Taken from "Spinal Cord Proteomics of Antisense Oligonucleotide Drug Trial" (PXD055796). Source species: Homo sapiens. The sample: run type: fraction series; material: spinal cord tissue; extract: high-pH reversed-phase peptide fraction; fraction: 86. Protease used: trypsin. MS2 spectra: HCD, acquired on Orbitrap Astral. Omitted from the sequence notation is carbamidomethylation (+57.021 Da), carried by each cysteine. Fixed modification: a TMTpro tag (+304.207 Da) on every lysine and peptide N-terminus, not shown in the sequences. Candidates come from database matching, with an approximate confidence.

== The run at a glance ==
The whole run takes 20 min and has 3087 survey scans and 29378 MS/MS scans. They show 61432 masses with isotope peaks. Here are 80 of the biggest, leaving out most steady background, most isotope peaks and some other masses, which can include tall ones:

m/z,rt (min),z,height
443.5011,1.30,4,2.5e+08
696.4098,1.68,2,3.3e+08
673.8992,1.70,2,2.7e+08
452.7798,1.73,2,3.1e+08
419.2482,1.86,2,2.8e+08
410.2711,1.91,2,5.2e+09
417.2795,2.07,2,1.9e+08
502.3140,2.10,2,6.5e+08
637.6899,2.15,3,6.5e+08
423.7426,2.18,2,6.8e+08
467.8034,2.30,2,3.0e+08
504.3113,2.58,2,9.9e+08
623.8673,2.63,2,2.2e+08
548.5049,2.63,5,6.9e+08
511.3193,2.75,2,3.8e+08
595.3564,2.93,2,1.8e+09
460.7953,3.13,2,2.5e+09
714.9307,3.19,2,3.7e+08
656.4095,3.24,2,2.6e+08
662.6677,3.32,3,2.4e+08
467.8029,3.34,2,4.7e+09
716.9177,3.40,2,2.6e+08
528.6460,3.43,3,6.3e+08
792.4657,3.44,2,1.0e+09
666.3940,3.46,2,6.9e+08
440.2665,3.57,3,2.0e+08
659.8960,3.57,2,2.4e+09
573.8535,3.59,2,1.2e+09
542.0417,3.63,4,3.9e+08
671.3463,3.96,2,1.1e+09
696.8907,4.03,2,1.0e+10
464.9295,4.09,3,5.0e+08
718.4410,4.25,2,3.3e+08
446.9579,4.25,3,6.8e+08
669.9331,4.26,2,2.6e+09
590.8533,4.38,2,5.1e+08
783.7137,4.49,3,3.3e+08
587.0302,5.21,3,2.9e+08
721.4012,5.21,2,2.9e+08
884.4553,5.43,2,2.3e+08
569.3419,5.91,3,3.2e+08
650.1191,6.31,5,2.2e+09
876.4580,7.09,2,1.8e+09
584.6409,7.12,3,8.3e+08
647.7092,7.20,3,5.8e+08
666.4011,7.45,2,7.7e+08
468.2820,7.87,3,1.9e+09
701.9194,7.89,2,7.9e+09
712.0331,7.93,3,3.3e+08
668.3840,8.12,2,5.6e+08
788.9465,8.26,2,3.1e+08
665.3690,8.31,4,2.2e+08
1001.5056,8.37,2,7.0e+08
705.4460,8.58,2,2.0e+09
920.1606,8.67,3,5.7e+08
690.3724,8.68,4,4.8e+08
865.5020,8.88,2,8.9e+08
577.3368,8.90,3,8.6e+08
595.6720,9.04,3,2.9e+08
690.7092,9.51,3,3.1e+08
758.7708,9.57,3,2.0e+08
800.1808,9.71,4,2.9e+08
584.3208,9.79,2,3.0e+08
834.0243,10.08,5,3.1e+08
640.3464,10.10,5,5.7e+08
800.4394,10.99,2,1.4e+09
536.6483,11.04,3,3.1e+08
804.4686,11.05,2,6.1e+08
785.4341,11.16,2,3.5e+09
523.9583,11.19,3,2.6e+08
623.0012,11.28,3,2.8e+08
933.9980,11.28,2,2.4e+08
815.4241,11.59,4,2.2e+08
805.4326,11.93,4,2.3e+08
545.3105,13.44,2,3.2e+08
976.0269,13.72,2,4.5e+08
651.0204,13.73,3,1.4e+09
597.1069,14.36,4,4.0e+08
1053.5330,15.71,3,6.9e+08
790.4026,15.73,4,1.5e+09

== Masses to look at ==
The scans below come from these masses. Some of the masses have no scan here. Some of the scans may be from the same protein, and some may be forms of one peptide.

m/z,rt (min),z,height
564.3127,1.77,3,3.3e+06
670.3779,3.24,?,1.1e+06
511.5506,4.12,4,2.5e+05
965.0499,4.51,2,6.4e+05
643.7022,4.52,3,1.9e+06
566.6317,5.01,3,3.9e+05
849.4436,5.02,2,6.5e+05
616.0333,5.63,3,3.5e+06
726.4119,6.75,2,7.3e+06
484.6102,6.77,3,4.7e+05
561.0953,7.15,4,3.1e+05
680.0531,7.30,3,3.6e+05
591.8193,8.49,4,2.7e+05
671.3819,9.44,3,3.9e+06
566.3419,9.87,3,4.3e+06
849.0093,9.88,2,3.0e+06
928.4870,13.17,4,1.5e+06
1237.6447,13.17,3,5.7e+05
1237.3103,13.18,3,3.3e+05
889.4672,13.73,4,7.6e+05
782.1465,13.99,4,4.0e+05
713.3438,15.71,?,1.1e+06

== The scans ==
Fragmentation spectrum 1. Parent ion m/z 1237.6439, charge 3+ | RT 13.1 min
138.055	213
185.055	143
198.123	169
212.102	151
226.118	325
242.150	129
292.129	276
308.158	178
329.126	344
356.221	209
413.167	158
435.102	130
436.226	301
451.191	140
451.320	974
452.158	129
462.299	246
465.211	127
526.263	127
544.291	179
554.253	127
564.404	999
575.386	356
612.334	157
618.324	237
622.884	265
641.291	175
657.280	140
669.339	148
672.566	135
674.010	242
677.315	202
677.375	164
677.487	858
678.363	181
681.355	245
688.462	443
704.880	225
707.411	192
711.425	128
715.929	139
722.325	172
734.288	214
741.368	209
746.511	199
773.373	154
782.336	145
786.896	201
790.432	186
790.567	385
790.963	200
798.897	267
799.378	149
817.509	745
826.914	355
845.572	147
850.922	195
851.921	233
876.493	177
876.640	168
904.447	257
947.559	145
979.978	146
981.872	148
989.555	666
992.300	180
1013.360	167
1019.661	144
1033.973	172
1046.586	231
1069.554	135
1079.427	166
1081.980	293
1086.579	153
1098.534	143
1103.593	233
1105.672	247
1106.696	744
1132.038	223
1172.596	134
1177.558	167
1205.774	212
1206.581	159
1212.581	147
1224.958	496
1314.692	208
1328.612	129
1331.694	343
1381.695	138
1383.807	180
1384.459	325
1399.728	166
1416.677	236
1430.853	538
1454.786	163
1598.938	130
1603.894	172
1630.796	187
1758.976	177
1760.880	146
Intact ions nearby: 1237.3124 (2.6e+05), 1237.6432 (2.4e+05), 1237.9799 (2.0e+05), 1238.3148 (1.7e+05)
Putative peptide: RLLEGDGGPN(deam)TGGMGAYCPAPQVSNDLLLK at M+1
Probability correct: 90%
Not ruled out: none
Protein: Trifunctional purine biosynthetic protein adenosine-3 (GART, P22102)
Peak assignments: int(GGP) 212.102 | int(GAY) 292.129 | int(CPA) 329.126 | int(LLE) 356.221 | y(1) 451.320 | int(GAYC) 452.158 | int(PQVSN) 526.263 | y(2) 564.404 | int(PQVSND) 641.291 | y(3) 677.487 | y(10)-NH3^2 707.411 | y(10)^2 715.929 | y(4) 790.567 | y(12)-H2O^2 790.963 | b(15)-NH3^2 850.922 | b(20)-NH3^2 1132.038 | b(10) 1314.692 | y(10) 1430.853 | y(12) 1598.938 | y(13) 1758.976

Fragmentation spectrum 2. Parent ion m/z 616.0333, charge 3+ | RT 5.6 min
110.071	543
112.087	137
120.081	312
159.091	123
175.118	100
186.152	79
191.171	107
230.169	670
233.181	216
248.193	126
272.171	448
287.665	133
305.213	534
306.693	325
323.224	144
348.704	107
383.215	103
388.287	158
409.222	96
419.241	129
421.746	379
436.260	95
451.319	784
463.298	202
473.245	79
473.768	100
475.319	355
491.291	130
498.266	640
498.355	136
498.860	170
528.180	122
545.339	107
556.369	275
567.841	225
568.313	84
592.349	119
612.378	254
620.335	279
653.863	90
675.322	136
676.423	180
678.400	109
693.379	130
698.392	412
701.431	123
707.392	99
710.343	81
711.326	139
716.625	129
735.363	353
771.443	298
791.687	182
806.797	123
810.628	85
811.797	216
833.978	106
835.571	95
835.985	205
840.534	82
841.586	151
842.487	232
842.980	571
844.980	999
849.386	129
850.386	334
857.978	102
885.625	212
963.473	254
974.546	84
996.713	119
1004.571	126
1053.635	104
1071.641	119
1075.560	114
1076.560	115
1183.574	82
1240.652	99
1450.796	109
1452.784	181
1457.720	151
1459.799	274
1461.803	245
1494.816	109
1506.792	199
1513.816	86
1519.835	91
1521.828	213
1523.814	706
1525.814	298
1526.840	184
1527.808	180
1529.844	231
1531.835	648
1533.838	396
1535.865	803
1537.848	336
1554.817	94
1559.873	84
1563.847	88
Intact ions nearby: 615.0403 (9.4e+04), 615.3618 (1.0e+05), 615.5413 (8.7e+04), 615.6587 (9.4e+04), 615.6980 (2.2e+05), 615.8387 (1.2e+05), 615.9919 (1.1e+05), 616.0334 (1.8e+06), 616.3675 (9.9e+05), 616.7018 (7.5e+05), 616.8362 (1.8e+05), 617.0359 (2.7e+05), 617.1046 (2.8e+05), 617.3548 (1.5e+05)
Putative peptide: WEDDLKK
Probability correct: 99%
Not ruled out: none
Protein: Protein phosphatase 1 regulatory subunit 12A (PPP1R12A, O14974)
Peak assignments: imm. W 159.091 | intact tag 305.213 | y(1) 451.319 | a(1) 463.298 | b(1) 491.291 | y(3)^2 498.860 | y(4)^2 556.369 | b(2) 620.335 | y(6)^2 678.400 | b(6)^2 698.392 | b(3) 735.363 | b(4) 850.386 | b(5) 963.473 | y(3) 996.713

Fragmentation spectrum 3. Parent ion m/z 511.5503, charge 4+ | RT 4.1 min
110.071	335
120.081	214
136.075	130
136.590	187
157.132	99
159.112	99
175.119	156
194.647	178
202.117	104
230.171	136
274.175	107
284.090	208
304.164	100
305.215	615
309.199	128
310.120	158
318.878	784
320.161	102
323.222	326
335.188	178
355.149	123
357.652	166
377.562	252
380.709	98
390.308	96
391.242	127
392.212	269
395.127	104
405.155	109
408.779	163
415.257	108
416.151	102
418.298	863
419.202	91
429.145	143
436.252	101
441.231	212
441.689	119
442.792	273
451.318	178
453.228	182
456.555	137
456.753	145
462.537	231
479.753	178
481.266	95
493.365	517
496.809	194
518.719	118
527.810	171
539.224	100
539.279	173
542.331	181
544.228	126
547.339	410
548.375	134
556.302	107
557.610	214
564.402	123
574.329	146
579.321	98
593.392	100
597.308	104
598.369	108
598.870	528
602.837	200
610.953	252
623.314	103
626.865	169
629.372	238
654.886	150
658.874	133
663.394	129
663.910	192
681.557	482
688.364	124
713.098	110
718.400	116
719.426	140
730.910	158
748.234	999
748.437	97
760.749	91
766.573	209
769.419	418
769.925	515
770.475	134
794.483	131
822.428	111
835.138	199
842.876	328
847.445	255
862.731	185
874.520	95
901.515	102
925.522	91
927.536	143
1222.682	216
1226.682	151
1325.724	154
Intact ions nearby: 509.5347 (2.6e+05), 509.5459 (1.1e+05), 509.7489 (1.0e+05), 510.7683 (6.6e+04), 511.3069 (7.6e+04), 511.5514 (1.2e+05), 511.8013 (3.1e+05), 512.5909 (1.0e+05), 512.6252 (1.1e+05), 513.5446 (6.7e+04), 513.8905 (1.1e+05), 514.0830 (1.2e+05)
Putative peptide: LENGELEHIRPK
Probability correct: 99%
Not ruled out: none
Protein: Platelet-activating factor acetylhydrolase IB subunit alpha1 (PAFAH1B3, Q15102)
Peak assignments: imm. H 110.071 | intact tag 305.215 | y(5)^3 318.878 | a(1) 390.308 | b(1) 418.298 | y(1) 451.318 | y(6)^2 542.331 | b(2) 547.339 | y(2) 548.375 | y(7)^2 598.870 | y(8)-NH3^2 654.886 | y(8)^2 663.394 | b(4) 718.400 | b(5) 847.445

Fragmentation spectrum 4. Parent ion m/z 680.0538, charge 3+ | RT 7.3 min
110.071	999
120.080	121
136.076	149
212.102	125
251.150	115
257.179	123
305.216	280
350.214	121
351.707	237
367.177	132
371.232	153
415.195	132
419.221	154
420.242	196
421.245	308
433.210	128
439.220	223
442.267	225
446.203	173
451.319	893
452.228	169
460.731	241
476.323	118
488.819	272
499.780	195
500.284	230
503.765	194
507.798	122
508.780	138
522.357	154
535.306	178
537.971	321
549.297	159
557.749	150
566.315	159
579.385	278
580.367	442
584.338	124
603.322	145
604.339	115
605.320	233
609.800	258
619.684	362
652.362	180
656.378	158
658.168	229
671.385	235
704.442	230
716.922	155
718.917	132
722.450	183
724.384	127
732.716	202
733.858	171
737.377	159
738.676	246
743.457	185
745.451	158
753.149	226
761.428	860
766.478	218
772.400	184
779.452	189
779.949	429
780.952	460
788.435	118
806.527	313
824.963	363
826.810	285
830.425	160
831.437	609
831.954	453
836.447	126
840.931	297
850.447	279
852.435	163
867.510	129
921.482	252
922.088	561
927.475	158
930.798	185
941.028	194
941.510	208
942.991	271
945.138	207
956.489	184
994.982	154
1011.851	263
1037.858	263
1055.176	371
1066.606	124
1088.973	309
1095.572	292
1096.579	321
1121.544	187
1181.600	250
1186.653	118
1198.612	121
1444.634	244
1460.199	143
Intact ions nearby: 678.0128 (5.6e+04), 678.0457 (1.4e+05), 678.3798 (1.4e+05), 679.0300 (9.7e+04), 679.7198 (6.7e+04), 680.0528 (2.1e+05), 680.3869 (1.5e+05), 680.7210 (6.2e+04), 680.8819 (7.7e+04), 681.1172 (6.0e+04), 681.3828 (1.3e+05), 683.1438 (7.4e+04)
Putative peptide: DPYATSVGHLIEK
Probability correct: 45%
Not ruled out: none
Protein: TOM1-like protein 1 (TOM1L1, O75674), if the peptide is right
Peak assignments: imm. H 110.071 | imm. Y 136.076 | intact tag 305.216 | b(1) 420.242 | y(1) 451.319 | y(2) 580.367 | a(3) 652.362 | y(10)-NH3^2 671.385 | y(11)^2 761.428 | y(4) 806.527 | b(5) 852.435 | b(8) 1095.572 | b(8)+i 1096.579

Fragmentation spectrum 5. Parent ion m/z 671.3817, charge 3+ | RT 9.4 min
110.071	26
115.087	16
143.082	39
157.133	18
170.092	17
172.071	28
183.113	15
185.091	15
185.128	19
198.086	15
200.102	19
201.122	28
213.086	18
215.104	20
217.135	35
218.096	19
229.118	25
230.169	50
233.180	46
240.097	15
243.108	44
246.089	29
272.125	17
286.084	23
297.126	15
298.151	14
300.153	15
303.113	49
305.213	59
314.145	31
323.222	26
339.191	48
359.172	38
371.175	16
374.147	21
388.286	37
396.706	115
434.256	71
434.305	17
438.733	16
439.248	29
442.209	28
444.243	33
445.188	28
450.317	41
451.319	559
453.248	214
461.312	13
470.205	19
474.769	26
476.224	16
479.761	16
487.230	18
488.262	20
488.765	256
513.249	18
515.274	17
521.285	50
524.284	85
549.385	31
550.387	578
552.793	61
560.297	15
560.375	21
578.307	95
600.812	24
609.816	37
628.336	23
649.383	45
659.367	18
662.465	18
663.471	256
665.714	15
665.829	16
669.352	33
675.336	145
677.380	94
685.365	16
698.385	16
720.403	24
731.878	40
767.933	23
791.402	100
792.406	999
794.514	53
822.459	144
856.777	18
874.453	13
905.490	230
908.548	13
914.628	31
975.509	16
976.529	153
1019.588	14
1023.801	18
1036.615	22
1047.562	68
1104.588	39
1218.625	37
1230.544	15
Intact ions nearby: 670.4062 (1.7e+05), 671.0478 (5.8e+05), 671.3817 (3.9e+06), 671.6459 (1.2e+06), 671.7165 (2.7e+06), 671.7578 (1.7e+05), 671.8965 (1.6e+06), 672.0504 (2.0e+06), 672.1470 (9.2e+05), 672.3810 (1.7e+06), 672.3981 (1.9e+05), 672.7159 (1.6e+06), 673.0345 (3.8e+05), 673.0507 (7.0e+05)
Putative peptide: ESGVDIAAGNMLVK
Probability correct: 99%
Not ruled out: none
Protein: Trifunctional purine biosynthetic protein adenosine-3 (GART, P22102)
Peak assignments: int(AA-CO) 115.087 | int(AA) 143.082 | int(IA-CO) 157.133 | int(GN) 172.071 | int(IA) 185.128 | int(AAG) 200.102 | int(DI-CO) 201.122 | int(VD) 215.104 | int(NM-CO) 218.096 | int(DI) 229.118 | int(AGN) 243.108 | int(NM) 246.089 | int(GVD) 272.125 | int(DIA) 300.153 | int(GNM) 303.113 | intact tag 305.213 | int(AAGN) 314.145 | int(NML) 359.172 | int(AGNM) 374.147 | b(1) 434.256 | y(1) 451.319 | b(2) 521.285 | y(2) 550.387 | b(3)-H2O 560.297 | b(3) 578.307 | a(4) 649.383 | b(4)-H2O 659.367 | y(3) 663.471 | parent-NH3^3 665.714 | b(4) 677.380 | b(5) 792.406 | y(4) 794.514 | b(6) 905.490 | y(5) 908.548 | b(7) 976.529 | y(7)-NH3 1019.588 | y(7) 1036.615 | b(8) 1047.562 | b(9) 1104.588 | b(10) 1218.625

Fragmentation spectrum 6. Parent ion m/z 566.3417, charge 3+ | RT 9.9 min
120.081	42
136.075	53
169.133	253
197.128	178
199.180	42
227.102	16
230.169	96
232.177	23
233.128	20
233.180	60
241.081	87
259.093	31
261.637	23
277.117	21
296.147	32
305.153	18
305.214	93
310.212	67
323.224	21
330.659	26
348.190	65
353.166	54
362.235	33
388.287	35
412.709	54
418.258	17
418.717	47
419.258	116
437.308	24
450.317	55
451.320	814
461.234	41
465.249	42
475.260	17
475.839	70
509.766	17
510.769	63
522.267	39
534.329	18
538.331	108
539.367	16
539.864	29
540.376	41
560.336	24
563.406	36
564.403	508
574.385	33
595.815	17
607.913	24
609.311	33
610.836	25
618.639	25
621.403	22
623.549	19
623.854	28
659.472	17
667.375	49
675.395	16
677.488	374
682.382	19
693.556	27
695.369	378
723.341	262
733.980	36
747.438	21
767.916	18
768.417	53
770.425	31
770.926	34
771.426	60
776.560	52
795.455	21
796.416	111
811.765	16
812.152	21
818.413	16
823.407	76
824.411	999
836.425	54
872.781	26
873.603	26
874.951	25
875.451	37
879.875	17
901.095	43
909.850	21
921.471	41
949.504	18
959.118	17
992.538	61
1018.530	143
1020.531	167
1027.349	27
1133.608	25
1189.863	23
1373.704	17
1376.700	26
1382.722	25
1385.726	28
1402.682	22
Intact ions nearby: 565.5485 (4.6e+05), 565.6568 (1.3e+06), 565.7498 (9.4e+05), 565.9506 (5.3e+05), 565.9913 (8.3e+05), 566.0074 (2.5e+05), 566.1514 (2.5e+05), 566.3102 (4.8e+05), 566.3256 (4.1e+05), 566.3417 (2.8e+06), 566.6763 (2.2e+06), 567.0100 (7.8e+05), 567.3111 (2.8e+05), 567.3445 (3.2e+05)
Putative peptide: GGFEEPVLLK
Probability correct: 99%
Not ruled out: none
Protein: Deoxynucleoside triphosphate triphosphohydrolase SAMHD1 (SAMHD1, Q9Y3Z3)
Peak assignments: imm. F 120.081 | int(PV-CO) 169.133 | int(PV) 197.128 | int(EP) 227.102 | int(EE-H2O) 241.081 | int(EE) 259.093 | int(FE) 277.117 | intact tag 305.214 | int(PVL) 310.212 | b(1) 362.235 | b(2) 419.258 | y(5)^2 437.308 | y(1) 451.320 | a(3) 538.331 | parent-H2O^3 560.336 | y(2) 564.403 | a(4) 667.375 | y(3) 677.488 | b(4) 695.369 | y(4) 776.560 | a(5) 796.416 | b(5) 824.411 | y(5) 873.603 | b(6) 921.471 | a(7) 992.538 | b(7) 1020.531 | b(8) 1133.608

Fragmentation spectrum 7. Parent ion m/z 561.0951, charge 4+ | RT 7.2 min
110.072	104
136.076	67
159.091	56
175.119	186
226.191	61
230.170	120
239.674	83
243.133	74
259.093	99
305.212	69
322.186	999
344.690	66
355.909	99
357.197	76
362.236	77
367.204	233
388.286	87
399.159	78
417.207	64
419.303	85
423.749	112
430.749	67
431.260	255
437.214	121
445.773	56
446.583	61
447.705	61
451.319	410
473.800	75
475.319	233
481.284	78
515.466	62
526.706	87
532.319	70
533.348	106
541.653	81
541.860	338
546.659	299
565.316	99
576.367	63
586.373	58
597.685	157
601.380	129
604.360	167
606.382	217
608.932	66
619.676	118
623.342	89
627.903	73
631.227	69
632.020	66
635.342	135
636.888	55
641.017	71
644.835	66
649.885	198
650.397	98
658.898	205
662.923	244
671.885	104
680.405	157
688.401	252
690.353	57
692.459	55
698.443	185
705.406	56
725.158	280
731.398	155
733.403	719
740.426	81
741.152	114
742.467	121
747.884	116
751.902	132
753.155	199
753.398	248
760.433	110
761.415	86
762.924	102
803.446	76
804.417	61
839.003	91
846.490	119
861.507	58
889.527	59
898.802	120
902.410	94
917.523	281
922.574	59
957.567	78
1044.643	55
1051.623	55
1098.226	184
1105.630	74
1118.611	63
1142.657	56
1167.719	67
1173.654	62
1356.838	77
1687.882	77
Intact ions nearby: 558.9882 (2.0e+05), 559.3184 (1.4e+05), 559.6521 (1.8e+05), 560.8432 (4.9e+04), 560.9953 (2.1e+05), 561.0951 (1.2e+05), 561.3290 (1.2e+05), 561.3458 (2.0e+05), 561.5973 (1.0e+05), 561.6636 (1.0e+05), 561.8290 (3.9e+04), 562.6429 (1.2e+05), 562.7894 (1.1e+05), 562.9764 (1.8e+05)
Putative peptide: VAEELALEQAKK
Probability correct: 99%
Not ruled out: none
Protein: MICOS complex subunit MIC19 (CHCHD3, Q9NX63)
Peak assignments: intact tag 305.212 | y(1) 451.319 | b(2) 475.319 | y(4)-NH3^2 533.348 | y(4)^2 541.860 | a(3) 576.367 | b(3) 604.360 | y(5)^2 606.382 | y(6)^2 662.923 | y(7)^2 698.443 | a(4) 705.406 | b(4) 733.403 | b(5) 846.490 | a(6) 889.527 | b(6) 917.523

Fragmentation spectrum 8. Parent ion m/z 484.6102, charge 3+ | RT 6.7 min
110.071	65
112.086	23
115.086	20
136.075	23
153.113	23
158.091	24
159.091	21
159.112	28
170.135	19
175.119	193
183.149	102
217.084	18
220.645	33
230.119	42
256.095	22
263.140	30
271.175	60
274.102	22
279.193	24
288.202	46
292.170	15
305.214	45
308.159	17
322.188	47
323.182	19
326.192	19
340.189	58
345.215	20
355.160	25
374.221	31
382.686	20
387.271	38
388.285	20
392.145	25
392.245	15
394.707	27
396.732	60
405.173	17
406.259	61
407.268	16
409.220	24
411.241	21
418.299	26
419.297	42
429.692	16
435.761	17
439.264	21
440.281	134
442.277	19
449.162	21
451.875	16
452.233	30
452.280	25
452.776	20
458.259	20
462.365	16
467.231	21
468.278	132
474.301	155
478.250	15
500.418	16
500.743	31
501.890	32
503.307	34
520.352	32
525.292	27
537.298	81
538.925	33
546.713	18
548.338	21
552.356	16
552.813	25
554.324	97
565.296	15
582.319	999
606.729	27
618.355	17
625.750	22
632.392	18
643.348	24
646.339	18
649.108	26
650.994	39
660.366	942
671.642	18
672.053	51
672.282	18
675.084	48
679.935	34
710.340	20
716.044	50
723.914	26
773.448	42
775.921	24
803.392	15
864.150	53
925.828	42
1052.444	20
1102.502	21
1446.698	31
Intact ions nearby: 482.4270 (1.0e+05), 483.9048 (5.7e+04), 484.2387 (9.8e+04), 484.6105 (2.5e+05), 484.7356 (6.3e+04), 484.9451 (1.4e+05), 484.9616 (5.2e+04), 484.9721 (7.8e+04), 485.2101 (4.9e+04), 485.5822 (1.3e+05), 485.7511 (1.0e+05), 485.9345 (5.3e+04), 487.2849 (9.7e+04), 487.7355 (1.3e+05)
Putative peptide: YNPIGESVLR
Probability correct: 99%
Not ruled out: none
Protein: AMP deaminase 2 (AMPD2, Q01433)
Peak assignments: imm. R-NH3 112.086 | imm. Y 136.075 | y(1)-NH3 158.091 | y(1) 175.119 | y(2)-NH3 271.175 | int(GES) 274.102 | y(2) 288.202 | intact tag 305.214 | y(3) 387.271 | y(8)^2 435.761 | a(1) 440.281 | b(1) 468.278 | y(4) 474.301 | a(2) 554.324 | b(2)-NH3 565.296 | b(2) 582.319 | y(6)-NH3 643.348 | y(6) 660.366 | y(7) 773.448

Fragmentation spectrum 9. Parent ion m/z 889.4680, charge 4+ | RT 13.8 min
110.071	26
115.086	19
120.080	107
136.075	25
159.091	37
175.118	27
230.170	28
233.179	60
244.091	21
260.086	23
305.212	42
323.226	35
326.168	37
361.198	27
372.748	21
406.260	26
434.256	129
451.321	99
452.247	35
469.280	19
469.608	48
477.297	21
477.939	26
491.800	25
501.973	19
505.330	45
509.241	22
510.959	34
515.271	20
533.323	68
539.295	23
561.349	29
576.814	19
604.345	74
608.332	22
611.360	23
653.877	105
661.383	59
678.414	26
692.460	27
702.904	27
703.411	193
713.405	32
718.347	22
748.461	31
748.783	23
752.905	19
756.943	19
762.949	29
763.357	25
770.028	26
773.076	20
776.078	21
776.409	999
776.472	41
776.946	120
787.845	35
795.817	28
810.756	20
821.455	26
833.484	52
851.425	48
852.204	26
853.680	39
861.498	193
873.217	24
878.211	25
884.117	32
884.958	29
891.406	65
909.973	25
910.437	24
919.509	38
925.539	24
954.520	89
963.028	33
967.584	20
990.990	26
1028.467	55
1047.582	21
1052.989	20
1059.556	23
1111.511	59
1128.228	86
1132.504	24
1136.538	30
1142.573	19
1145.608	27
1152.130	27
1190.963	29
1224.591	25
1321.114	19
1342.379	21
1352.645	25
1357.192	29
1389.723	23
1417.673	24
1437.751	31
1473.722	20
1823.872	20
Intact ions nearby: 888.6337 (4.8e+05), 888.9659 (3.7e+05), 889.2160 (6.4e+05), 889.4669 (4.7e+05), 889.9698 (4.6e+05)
Putative peptide: DKEPEVVFIGDSLVQLM(ox)HQCEIWR at M+2
Probability correct: 99%
Not ruled out: none
Protein: Platelet-activating factor acetylhydrolase IB subunit alpha1 (PAFAH1B3, Q15102)
Peak assignments: imm. H 110.071 | imm. F 120.080 | imm. W 159.091 | y(1) 175.118 | int(GDS) 260.086 | intact tag 305.212 | int(PEV) 326.168 | y(2) 361.198 | b(5)^2 604.345 | b(6)^2 653.877 | b(7)^2 703.411 | y(5) 763.357 | b(8)^2 776.946 | b(9)^2 833.484 | y(6) 891.406 | b(11)^2 919.509 | b(12)-NH3^2 954.520 | b(12)^2 963.028 | y(7) 1028.467 | y(8)-CH4SO 1111.511 | y(9)-CH4SO 1224.591 | y(10)-CH4SO 1352.645 | y(15)-CH4SO 1823.872

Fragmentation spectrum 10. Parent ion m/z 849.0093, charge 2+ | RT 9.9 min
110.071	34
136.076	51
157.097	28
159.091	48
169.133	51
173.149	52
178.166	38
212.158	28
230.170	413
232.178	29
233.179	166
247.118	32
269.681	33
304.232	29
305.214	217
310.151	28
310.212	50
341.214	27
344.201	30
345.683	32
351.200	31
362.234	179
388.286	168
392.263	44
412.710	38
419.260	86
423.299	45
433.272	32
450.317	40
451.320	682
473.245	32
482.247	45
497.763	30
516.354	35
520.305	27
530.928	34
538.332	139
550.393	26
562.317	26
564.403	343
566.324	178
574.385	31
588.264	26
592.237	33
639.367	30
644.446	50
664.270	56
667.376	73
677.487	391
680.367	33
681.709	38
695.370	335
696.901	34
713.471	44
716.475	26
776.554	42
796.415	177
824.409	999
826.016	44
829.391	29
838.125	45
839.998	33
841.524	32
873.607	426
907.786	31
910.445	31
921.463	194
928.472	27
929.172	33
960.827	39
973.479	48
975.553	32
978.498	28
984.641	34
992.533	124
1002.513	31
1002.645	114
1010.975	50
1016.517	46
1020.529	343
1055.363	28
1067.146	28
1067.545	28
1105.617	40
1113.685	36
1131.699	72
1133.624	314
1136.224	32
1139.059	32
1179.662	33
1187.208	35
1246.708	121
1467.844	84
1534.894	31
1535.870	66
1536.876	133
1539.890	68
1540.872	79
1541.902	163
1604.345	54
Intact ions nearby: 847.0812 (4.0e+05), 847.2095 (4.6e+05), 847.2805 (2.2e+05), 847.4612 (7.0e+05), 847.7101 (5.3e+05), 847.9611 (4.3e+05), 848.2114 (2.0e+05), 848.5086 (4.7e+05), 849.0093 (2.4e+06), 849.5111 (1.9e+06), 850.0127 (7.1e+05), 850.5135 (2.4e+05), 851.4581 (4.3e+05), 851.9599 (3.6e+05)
The same neutral mass as scan 6, at another charge and at about the same time. Shared peaks include scan 6's b(6), b(7), b(8), y(1), y(2), y(3), y(4) and y(5).
Putative peptide: GGFEEPVLLK
Probability correct: 99%
Not ruled out: none
Protein: Deoxynucleoside triphosphate triphosphohydrolase SAMHD1 (SAMHD1, Q9Y3Z3)
Peak assignments: intact tag 305.214 | int(PVL) 310.212 | b(1) 362.234 | b(2) 419.260 | int(PVLL) 423.299 | y(1) 451.320 | a(3) 538.332 | y(2) 564.403 | b(3) 566.324 | a(4) 667.376 | y(3) 677.487 | b(4) 695.370 | y(4) 776.554 | a(5) 796.415 | b(5) 824.409 | parent-H2O^2 839.998 | y(5) 873.607 | b(6) 921.463 | y(6)-H2O 984.641 | a(7) 992.533 | b(7)-H2O 1002.513 | y(6) 1002.645 | b(7) 1020.529 | a(8) 1105.617 | y(7)-H2O 1113.685 | y(7) 1131.699 | b(8) 1133.624 | b(9) 1246.708

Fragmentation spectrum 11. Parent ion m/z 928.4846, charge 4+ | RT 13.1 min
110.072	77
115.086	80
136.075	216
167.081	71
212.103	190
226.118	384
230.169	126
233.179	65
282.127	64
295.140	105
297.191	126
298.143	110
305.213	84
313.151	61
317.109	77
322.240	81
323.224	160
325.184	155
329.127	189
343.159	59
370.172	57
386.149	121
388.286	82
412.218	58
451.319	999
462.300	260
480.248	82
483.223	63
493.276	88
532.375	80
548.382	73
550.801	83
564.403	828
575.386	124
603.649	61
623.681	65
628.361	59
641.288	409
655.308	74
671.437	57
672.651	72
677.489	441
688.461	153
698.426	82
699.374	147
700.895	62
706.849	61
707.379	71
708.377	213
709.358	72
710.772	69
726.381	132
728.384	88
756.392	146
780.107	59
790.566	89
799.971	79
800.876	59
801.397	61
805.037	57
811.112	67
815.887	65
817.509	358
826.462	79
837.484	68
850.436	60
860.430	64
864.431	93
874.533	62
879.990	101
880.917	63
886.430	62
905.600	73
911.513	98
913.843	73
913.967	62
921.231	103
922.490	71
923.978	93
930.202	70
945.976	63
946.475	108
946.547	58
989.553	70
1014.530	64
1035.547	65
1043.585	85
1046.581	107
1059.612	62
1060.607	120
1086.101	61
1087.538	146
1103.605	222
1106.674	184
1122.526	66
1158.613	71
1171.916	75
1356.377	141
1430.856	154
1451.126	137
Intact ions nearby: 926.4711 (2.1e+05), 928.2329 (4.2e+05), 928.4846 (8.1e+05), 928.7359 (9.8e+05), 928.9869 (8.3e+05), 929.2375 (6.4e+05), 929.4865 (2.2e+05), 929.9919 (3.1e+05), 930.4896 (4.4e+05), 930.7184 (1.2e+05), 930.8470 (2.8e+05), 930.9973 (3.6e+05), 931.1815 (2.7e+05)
Putative peptide: RLLEGDGGPN(deam)TGGMGAYCPAPQVSNDLLLK at M+1
Probability correct: 90%
Not ruled out: none
Protein: Trifunctional purine biosynthetic protein adenosine-3 (GART, P22102)
Peak assignments: imm. Y 136.075 | int(GGP) 212.103 | intact tag 305.213 | int(SND) 317.109 | int(PQV) 325.184 | int(CPA) 329.127 | int(NDL) 343.159 | int(PQVS) 412.218 | y(1) 451.319 | int(PAPQV) 493.276 | y(2) 564.403 | int(PQVSND) 641.288 | y(3) 677.489 | b(11)-H2O^2 699.374 | b(11)^2 708.377 | b(13)-H2O^2 756.392 | y(4) 790.566 | y(12)^2 799.971 | y(13)^2 879.990 | b(16)-NH3^2 886.430 | y(5) 905.600 | parent-NH3^4 923.978 | y(7) 1106.674 | y(10) 1430.856

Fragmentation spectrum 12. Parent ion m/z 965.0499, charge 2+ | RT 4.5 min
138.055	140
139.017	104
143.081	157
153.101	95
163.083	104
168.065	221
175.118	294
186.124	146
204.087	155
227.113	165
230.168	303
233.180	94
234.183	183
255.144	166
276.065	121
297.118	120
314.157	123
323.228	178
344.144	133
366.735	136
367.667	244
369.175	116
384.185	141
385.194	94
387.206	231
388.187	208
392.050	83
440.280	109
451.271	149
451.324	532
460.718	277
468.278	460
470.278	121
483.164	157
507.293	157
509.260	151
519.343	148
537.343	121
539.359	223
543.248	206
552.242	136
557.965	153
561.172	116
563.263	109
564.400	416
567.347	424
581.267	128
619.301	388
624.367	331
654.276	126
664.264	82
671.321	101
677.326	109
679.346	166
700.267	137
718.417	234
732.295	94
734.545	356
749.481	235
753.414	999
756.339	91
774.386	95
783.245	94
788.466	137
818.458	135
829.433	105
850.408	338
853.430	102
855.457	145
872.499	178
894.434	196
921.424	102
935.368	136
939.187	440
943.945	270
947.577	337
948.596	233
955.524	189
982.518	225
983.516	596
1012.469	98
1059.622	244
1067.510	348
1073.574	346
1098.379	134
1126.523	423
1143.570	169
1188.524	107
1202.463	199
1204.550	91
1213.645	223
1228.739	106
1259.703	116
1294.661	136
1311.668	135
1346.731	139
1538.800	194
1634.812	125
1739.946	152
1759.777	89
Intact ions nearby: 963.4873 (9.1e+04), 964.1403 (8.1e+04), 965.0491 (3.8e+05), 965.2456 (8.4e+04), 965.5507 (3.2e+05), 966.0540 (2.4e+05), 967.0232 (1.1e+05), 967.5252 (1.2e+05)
Putative peptide: YVGETQPTGQIK
Probability correct: 99%
Not ruled out: none
Protein: Deoxynucleoside triphosphate triphosphohydrolase SAMHD1 (SAMHD1, Q9Y3Z3)
Peak assignments: int(QPTG) 384.185 | a(1) 440.280 | y(1) 451.324 | b(1) 468.278 | a(2) 539.359 | y(2) 564.400 | b(2) 567.347 | b(3) 624.367 | y(4) 749.481 | b(4) 753.414 | y(6) 947.577 | b(6) 982.518

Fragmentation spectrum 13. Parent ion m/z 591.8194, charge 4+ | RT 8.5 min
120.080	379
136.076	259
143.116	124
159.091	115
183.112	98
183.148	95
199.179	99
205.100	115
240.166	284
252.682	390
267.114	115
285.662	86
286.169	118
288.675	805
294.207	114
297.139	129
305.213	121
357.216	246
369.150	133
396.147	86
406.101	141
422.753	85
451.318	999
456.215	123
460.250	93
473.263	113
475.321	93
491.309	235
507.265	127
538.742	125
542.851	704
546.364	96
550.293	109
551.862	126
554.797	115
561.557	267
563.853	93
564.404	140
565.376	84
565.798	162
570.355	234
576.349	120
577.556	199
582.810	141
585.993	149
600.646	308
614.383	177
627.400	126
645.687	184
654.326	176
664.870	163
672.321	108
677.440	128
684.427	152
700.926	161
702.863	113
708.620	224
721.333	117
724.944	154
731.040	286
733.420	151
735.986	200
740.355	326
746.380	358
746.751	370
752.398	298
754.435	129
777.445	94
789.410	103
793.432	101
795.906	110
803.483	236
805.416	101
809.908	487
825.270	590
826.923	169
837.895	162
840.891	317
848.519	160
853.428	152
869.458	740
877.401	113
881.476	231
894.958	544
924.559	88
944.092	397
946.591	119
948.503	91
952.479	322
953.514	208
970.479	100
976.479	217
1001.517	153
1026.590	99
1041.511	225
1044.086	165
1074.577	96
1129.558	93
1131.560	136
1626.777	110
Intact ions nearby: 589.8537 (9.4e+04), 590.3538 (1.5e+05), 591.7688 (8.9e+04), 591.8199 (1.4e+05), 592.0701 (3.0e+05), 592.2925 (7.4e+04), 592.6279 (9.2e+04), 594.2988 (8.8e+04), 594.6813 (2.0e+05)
Putative peptide: unassigned

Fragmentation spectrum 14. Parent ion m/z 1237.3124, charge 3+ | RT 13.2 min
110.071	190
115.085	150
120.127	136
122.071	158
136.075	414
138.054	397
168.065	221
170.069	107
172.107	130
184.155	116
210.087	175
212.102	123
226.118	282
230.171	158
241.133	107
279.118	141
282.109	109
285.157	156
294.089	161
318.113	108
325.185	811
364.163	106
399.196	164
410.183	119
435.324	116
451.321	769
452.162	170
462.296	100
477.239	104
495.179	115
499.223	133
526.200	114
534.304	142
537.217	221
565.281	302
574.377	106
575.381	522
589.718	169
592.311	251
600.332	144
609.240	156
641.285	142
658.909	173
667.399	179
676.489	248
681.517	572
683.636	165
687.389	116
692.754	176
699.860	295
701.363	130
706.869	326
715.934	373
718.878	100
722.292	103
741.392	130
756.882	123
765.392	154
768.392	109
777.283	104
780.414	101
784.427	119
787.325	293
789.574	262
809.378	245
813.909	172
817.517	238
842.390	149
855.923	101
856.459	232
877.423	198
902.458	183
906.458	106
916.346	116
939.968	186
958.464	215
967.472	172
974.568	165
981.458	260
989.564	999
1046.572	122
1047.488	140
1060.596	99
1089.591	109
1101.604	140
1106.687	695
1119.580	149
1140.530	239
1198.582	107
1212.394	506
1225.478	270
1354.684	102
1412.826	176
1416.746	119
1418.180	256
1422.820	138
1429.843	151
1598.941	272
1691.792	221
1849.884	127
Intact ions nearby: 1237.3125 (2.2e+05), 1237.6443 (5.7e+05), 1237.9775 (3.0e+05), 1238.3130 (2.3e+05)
Putative peptide: R(cit)LLEGDGGPNTGGMGAYCPAPQVSNDLLLK
Probability correct: 40%
Not ruled out: none
Protein: Trifunctional purine biosynthetic protein adenosine-3 (GART, P22102), if the peptide is right
Peak assignments: imm. Y 136.075 | int(GGP) 212.102 | int(PQV) 325.185 | y(1) 451.321 | int(GAYC) 452.162 | b(1) 462.296 | b(2) 575.381 | b(9)-NH3^2 592.311 | int(PQVSND) 641.285 | y(9)^2 667.399 | b(11)-NH3^2 699.860 | y(10)^2 715.934 | b(13)-NH3^2 756.882 | b(13)^2 765.392 | b(4) 817.517 | b(17)-H2O^2 967.472 | b(6) 989.564 | b(7) 1046.572 | b(18)-H2O^2 1047.488 | y(7) 1106.687 | y(18)^2 1119.580 | b(20)^2 1140.530 | y(10)-H2O 1412.826 | y(12) 1598.941

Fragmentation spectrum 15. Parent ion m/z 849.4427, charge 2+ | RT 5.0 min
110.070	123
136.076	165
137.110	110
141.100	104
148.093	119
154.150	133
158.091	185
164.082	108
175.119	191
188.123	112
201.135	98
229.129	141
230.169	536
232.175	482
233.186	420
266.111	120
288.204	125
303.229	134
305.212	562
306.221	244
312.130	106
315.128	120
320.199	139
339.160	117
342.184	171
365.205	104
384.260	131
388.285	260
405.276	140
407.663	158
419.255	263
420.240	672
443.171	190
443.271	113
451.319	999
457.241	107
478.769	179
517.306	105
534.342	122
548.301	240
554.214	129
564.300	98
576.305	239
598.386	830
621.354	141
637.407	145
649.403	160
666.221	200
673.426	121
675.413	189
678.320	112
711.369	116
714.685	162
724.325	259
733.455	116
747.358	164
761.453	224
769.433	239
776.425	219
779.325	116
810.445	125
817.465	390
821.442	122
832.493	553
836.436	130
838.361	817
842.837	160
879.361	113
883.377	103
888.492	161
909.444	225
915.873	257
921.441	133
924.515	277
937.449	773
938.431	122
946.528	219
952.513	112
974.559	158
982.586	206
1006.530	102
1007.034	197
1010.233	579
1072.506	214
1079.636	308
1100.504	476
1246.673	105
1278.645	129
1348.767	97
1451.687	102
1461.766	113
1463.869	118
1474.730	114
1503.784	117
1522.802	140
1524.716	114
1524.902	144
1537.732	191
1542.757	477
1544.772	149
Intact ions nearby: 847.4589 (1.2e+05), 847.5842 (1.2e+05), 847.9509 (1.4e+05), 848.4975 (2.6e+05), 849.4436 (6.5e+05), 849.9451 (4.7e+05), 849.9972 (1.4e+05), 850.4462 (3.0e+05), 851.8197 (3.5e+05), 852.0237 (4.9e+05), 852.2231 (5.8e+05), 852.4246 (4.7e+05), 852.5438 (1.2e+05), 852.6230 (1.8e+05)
Putative peptide: DGSCNVYFK
Probability correct: 99%
Not ruled out: none
Protein: Inward rectifier potassium channel 16 (KCNJ16, Q9NPI9)
Peak assignments: imm. Y 136.076 | intact tag 305.212 | b(1) 420.240 | y(1) 451.319 | b(3) 564.300 | y(2) 598.386 | b(4) 724.325 | y(3) 761.453 | b(5) 838.361 | a(6) 909.444 | b(6) 937.449 | y(5) 974.559 | a(7) 1072.506 | b(7) 1100.504 | y(8) 1278.645

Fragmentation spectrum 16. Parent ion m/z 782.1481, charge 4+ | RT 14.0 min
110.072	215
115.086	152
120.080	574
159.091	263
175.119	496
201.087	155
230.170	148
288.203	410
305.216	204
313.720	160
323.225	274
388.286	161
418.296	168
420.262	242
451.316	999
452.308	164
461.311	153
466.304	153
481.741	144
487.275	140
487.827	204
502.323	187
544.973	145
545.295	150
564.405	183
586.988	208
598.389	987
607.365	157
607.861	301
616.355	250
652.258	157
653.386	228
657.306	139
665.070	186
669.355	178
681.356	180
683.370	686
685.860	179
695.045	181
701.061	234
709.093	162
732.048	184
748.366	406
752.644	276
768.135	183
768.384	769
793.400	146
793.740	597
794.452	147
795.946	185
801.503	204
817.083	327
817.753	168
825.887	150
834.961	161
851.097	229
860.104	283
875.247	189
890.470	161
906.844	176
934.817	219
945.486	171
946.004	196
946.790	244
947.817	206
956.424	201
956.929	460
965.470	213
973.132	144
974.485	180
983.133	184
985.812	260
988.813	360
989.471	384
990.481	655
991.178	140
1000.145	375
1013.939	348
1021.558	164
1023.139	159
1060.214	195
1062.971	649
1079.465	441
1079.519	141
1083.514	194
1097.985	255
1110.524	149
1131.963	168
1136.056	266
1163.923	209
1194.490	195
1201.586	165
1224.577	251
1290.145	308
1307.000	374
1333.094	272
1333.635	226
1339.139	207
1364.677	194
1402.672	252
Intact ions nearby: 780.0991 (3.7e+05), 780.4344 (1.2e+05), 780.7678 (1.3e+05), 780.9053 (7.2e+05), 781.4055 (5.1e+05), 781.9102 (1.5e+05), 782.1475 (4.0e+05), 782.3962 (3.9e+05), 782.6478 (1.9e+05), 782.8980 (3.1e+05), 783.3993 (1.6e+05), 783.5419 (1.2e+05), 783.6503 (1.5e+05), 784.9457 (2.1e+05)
Putative peptide: RPLFLAPDFDRWLDESDAEMELR
Probability correct: 99%
Not ruled out: none
Protein: Very-long-chain (3R)-3-hydroxyacyl-CoA dehydratase 3 (HACD3, Q9P035)
Peak assignments: imm. F 120.080 | imm. W 159.091 | y(1) 175.119 | y(2) 288.203 | intact tag 305.216 | b(1) 461.311 | b(5)^2 466.304 | b(11)^3 544.973 | b(8)^2 607.861 | y(6) 748.366 | b(17)^3 793.400 | b(4)-NH3 801.503 | b(18)^3 817.083 | b(19)^3 860.104 | b(21)^3 946.790 | y(15)^2 956.424 | y(16)^2 1013.939 | y(9) 1079.465 | y(18)^2 1097.985 | y(10) 1194.490

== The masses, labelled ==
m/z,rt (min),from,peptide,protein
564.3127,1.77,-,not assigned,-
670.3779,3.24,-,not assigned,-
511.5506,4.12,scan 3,LENGELEHIRPK,PAFAH1B3
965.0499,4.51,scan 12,YVGETQPTGQIK,SAMHD1
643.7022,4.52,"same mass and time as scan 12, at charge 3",YVGETQPTGQIK,SAMHD1
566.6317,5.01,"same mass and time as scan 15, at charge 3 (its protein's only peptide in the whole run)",DGSCNVYFK,KCNJ16 (rests on one peptide)
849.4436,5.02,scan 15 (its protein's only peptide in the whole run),DGSCNVYFK,KCNJ16 (rests on one peptide)
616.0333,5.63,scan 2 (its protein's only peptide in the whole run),WEDDLKK,PPP1R12A (rests on one peptide)
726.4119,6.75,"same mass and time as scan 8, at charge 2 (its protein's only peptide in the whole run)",YNPIGESVLR,AMPD2 (rests on one peptide)
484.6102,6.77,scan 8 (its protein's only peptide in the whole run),YNPIGESVLR,AMPD2 (rests on one peptide)
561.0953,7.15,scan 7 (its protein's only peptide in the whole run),VAEELALEQAKK,CHCHD3 (rests on one peptide)
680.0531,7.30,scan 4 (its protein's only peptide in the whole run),DPYATSVGHLIEK (only a guess),"TOM1L1, if the peptide is right (rests on one peptide)"
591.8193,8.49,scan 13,not assigned,-
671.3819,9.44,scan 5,ESGVDIAAGNMLVK,GART
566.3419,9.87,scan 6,GGFEEPVLLK,SAMHD1
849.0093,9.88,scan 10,GGFEEPVLLK,SAMHD1
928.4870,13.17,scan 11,RLLEGDGGPN(deam)TGGMGAYCPAPQVSNDLLLK at M+1,GART
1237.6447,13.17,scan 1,RLLEGDGGPN(deam)TGGMGAYCPAPQVSNDLLLK at M+1,GART
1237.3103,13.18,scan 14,R(cit)LLEGDGGPNTGGMGAYCPAPQVSNDLLLK (only a guess),"GART, if the peptide is right"
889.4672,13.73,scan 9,DKEPEVVFIGDSLVQLM(ox)HQCEIWR at M+2,PAFAH1B3
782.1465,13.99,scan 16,RPLFLAPDFDRWLDESDAEMELR,HACD3
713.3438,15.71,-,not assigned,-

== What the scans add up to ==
- Scans 1, 5 and 11: 2 peptides of Trifunctional purine biosynthetic protein adenosine-3 (GART, P22102). These scans cover residues 220-249 and 439-452 of its 1010 residues. Scan 14 may belong here too.
- Scans 3 and 9: 2 peptides of Platelet-activating factor acetylhydrolase IB subunit alpha1 (PAFAH1B3, Q15102). These scans cover residues 36-59 and 84-95 of its 231 residues.
- Scans 6, 10 and 12: 2 peptides of Deoxynucleoside triphosphate triphosphohydrolase SAMHD1 (SAMHD1, Q9Y3Z3). These scans cover residues 57-66 and 456-467 of its 626 residues.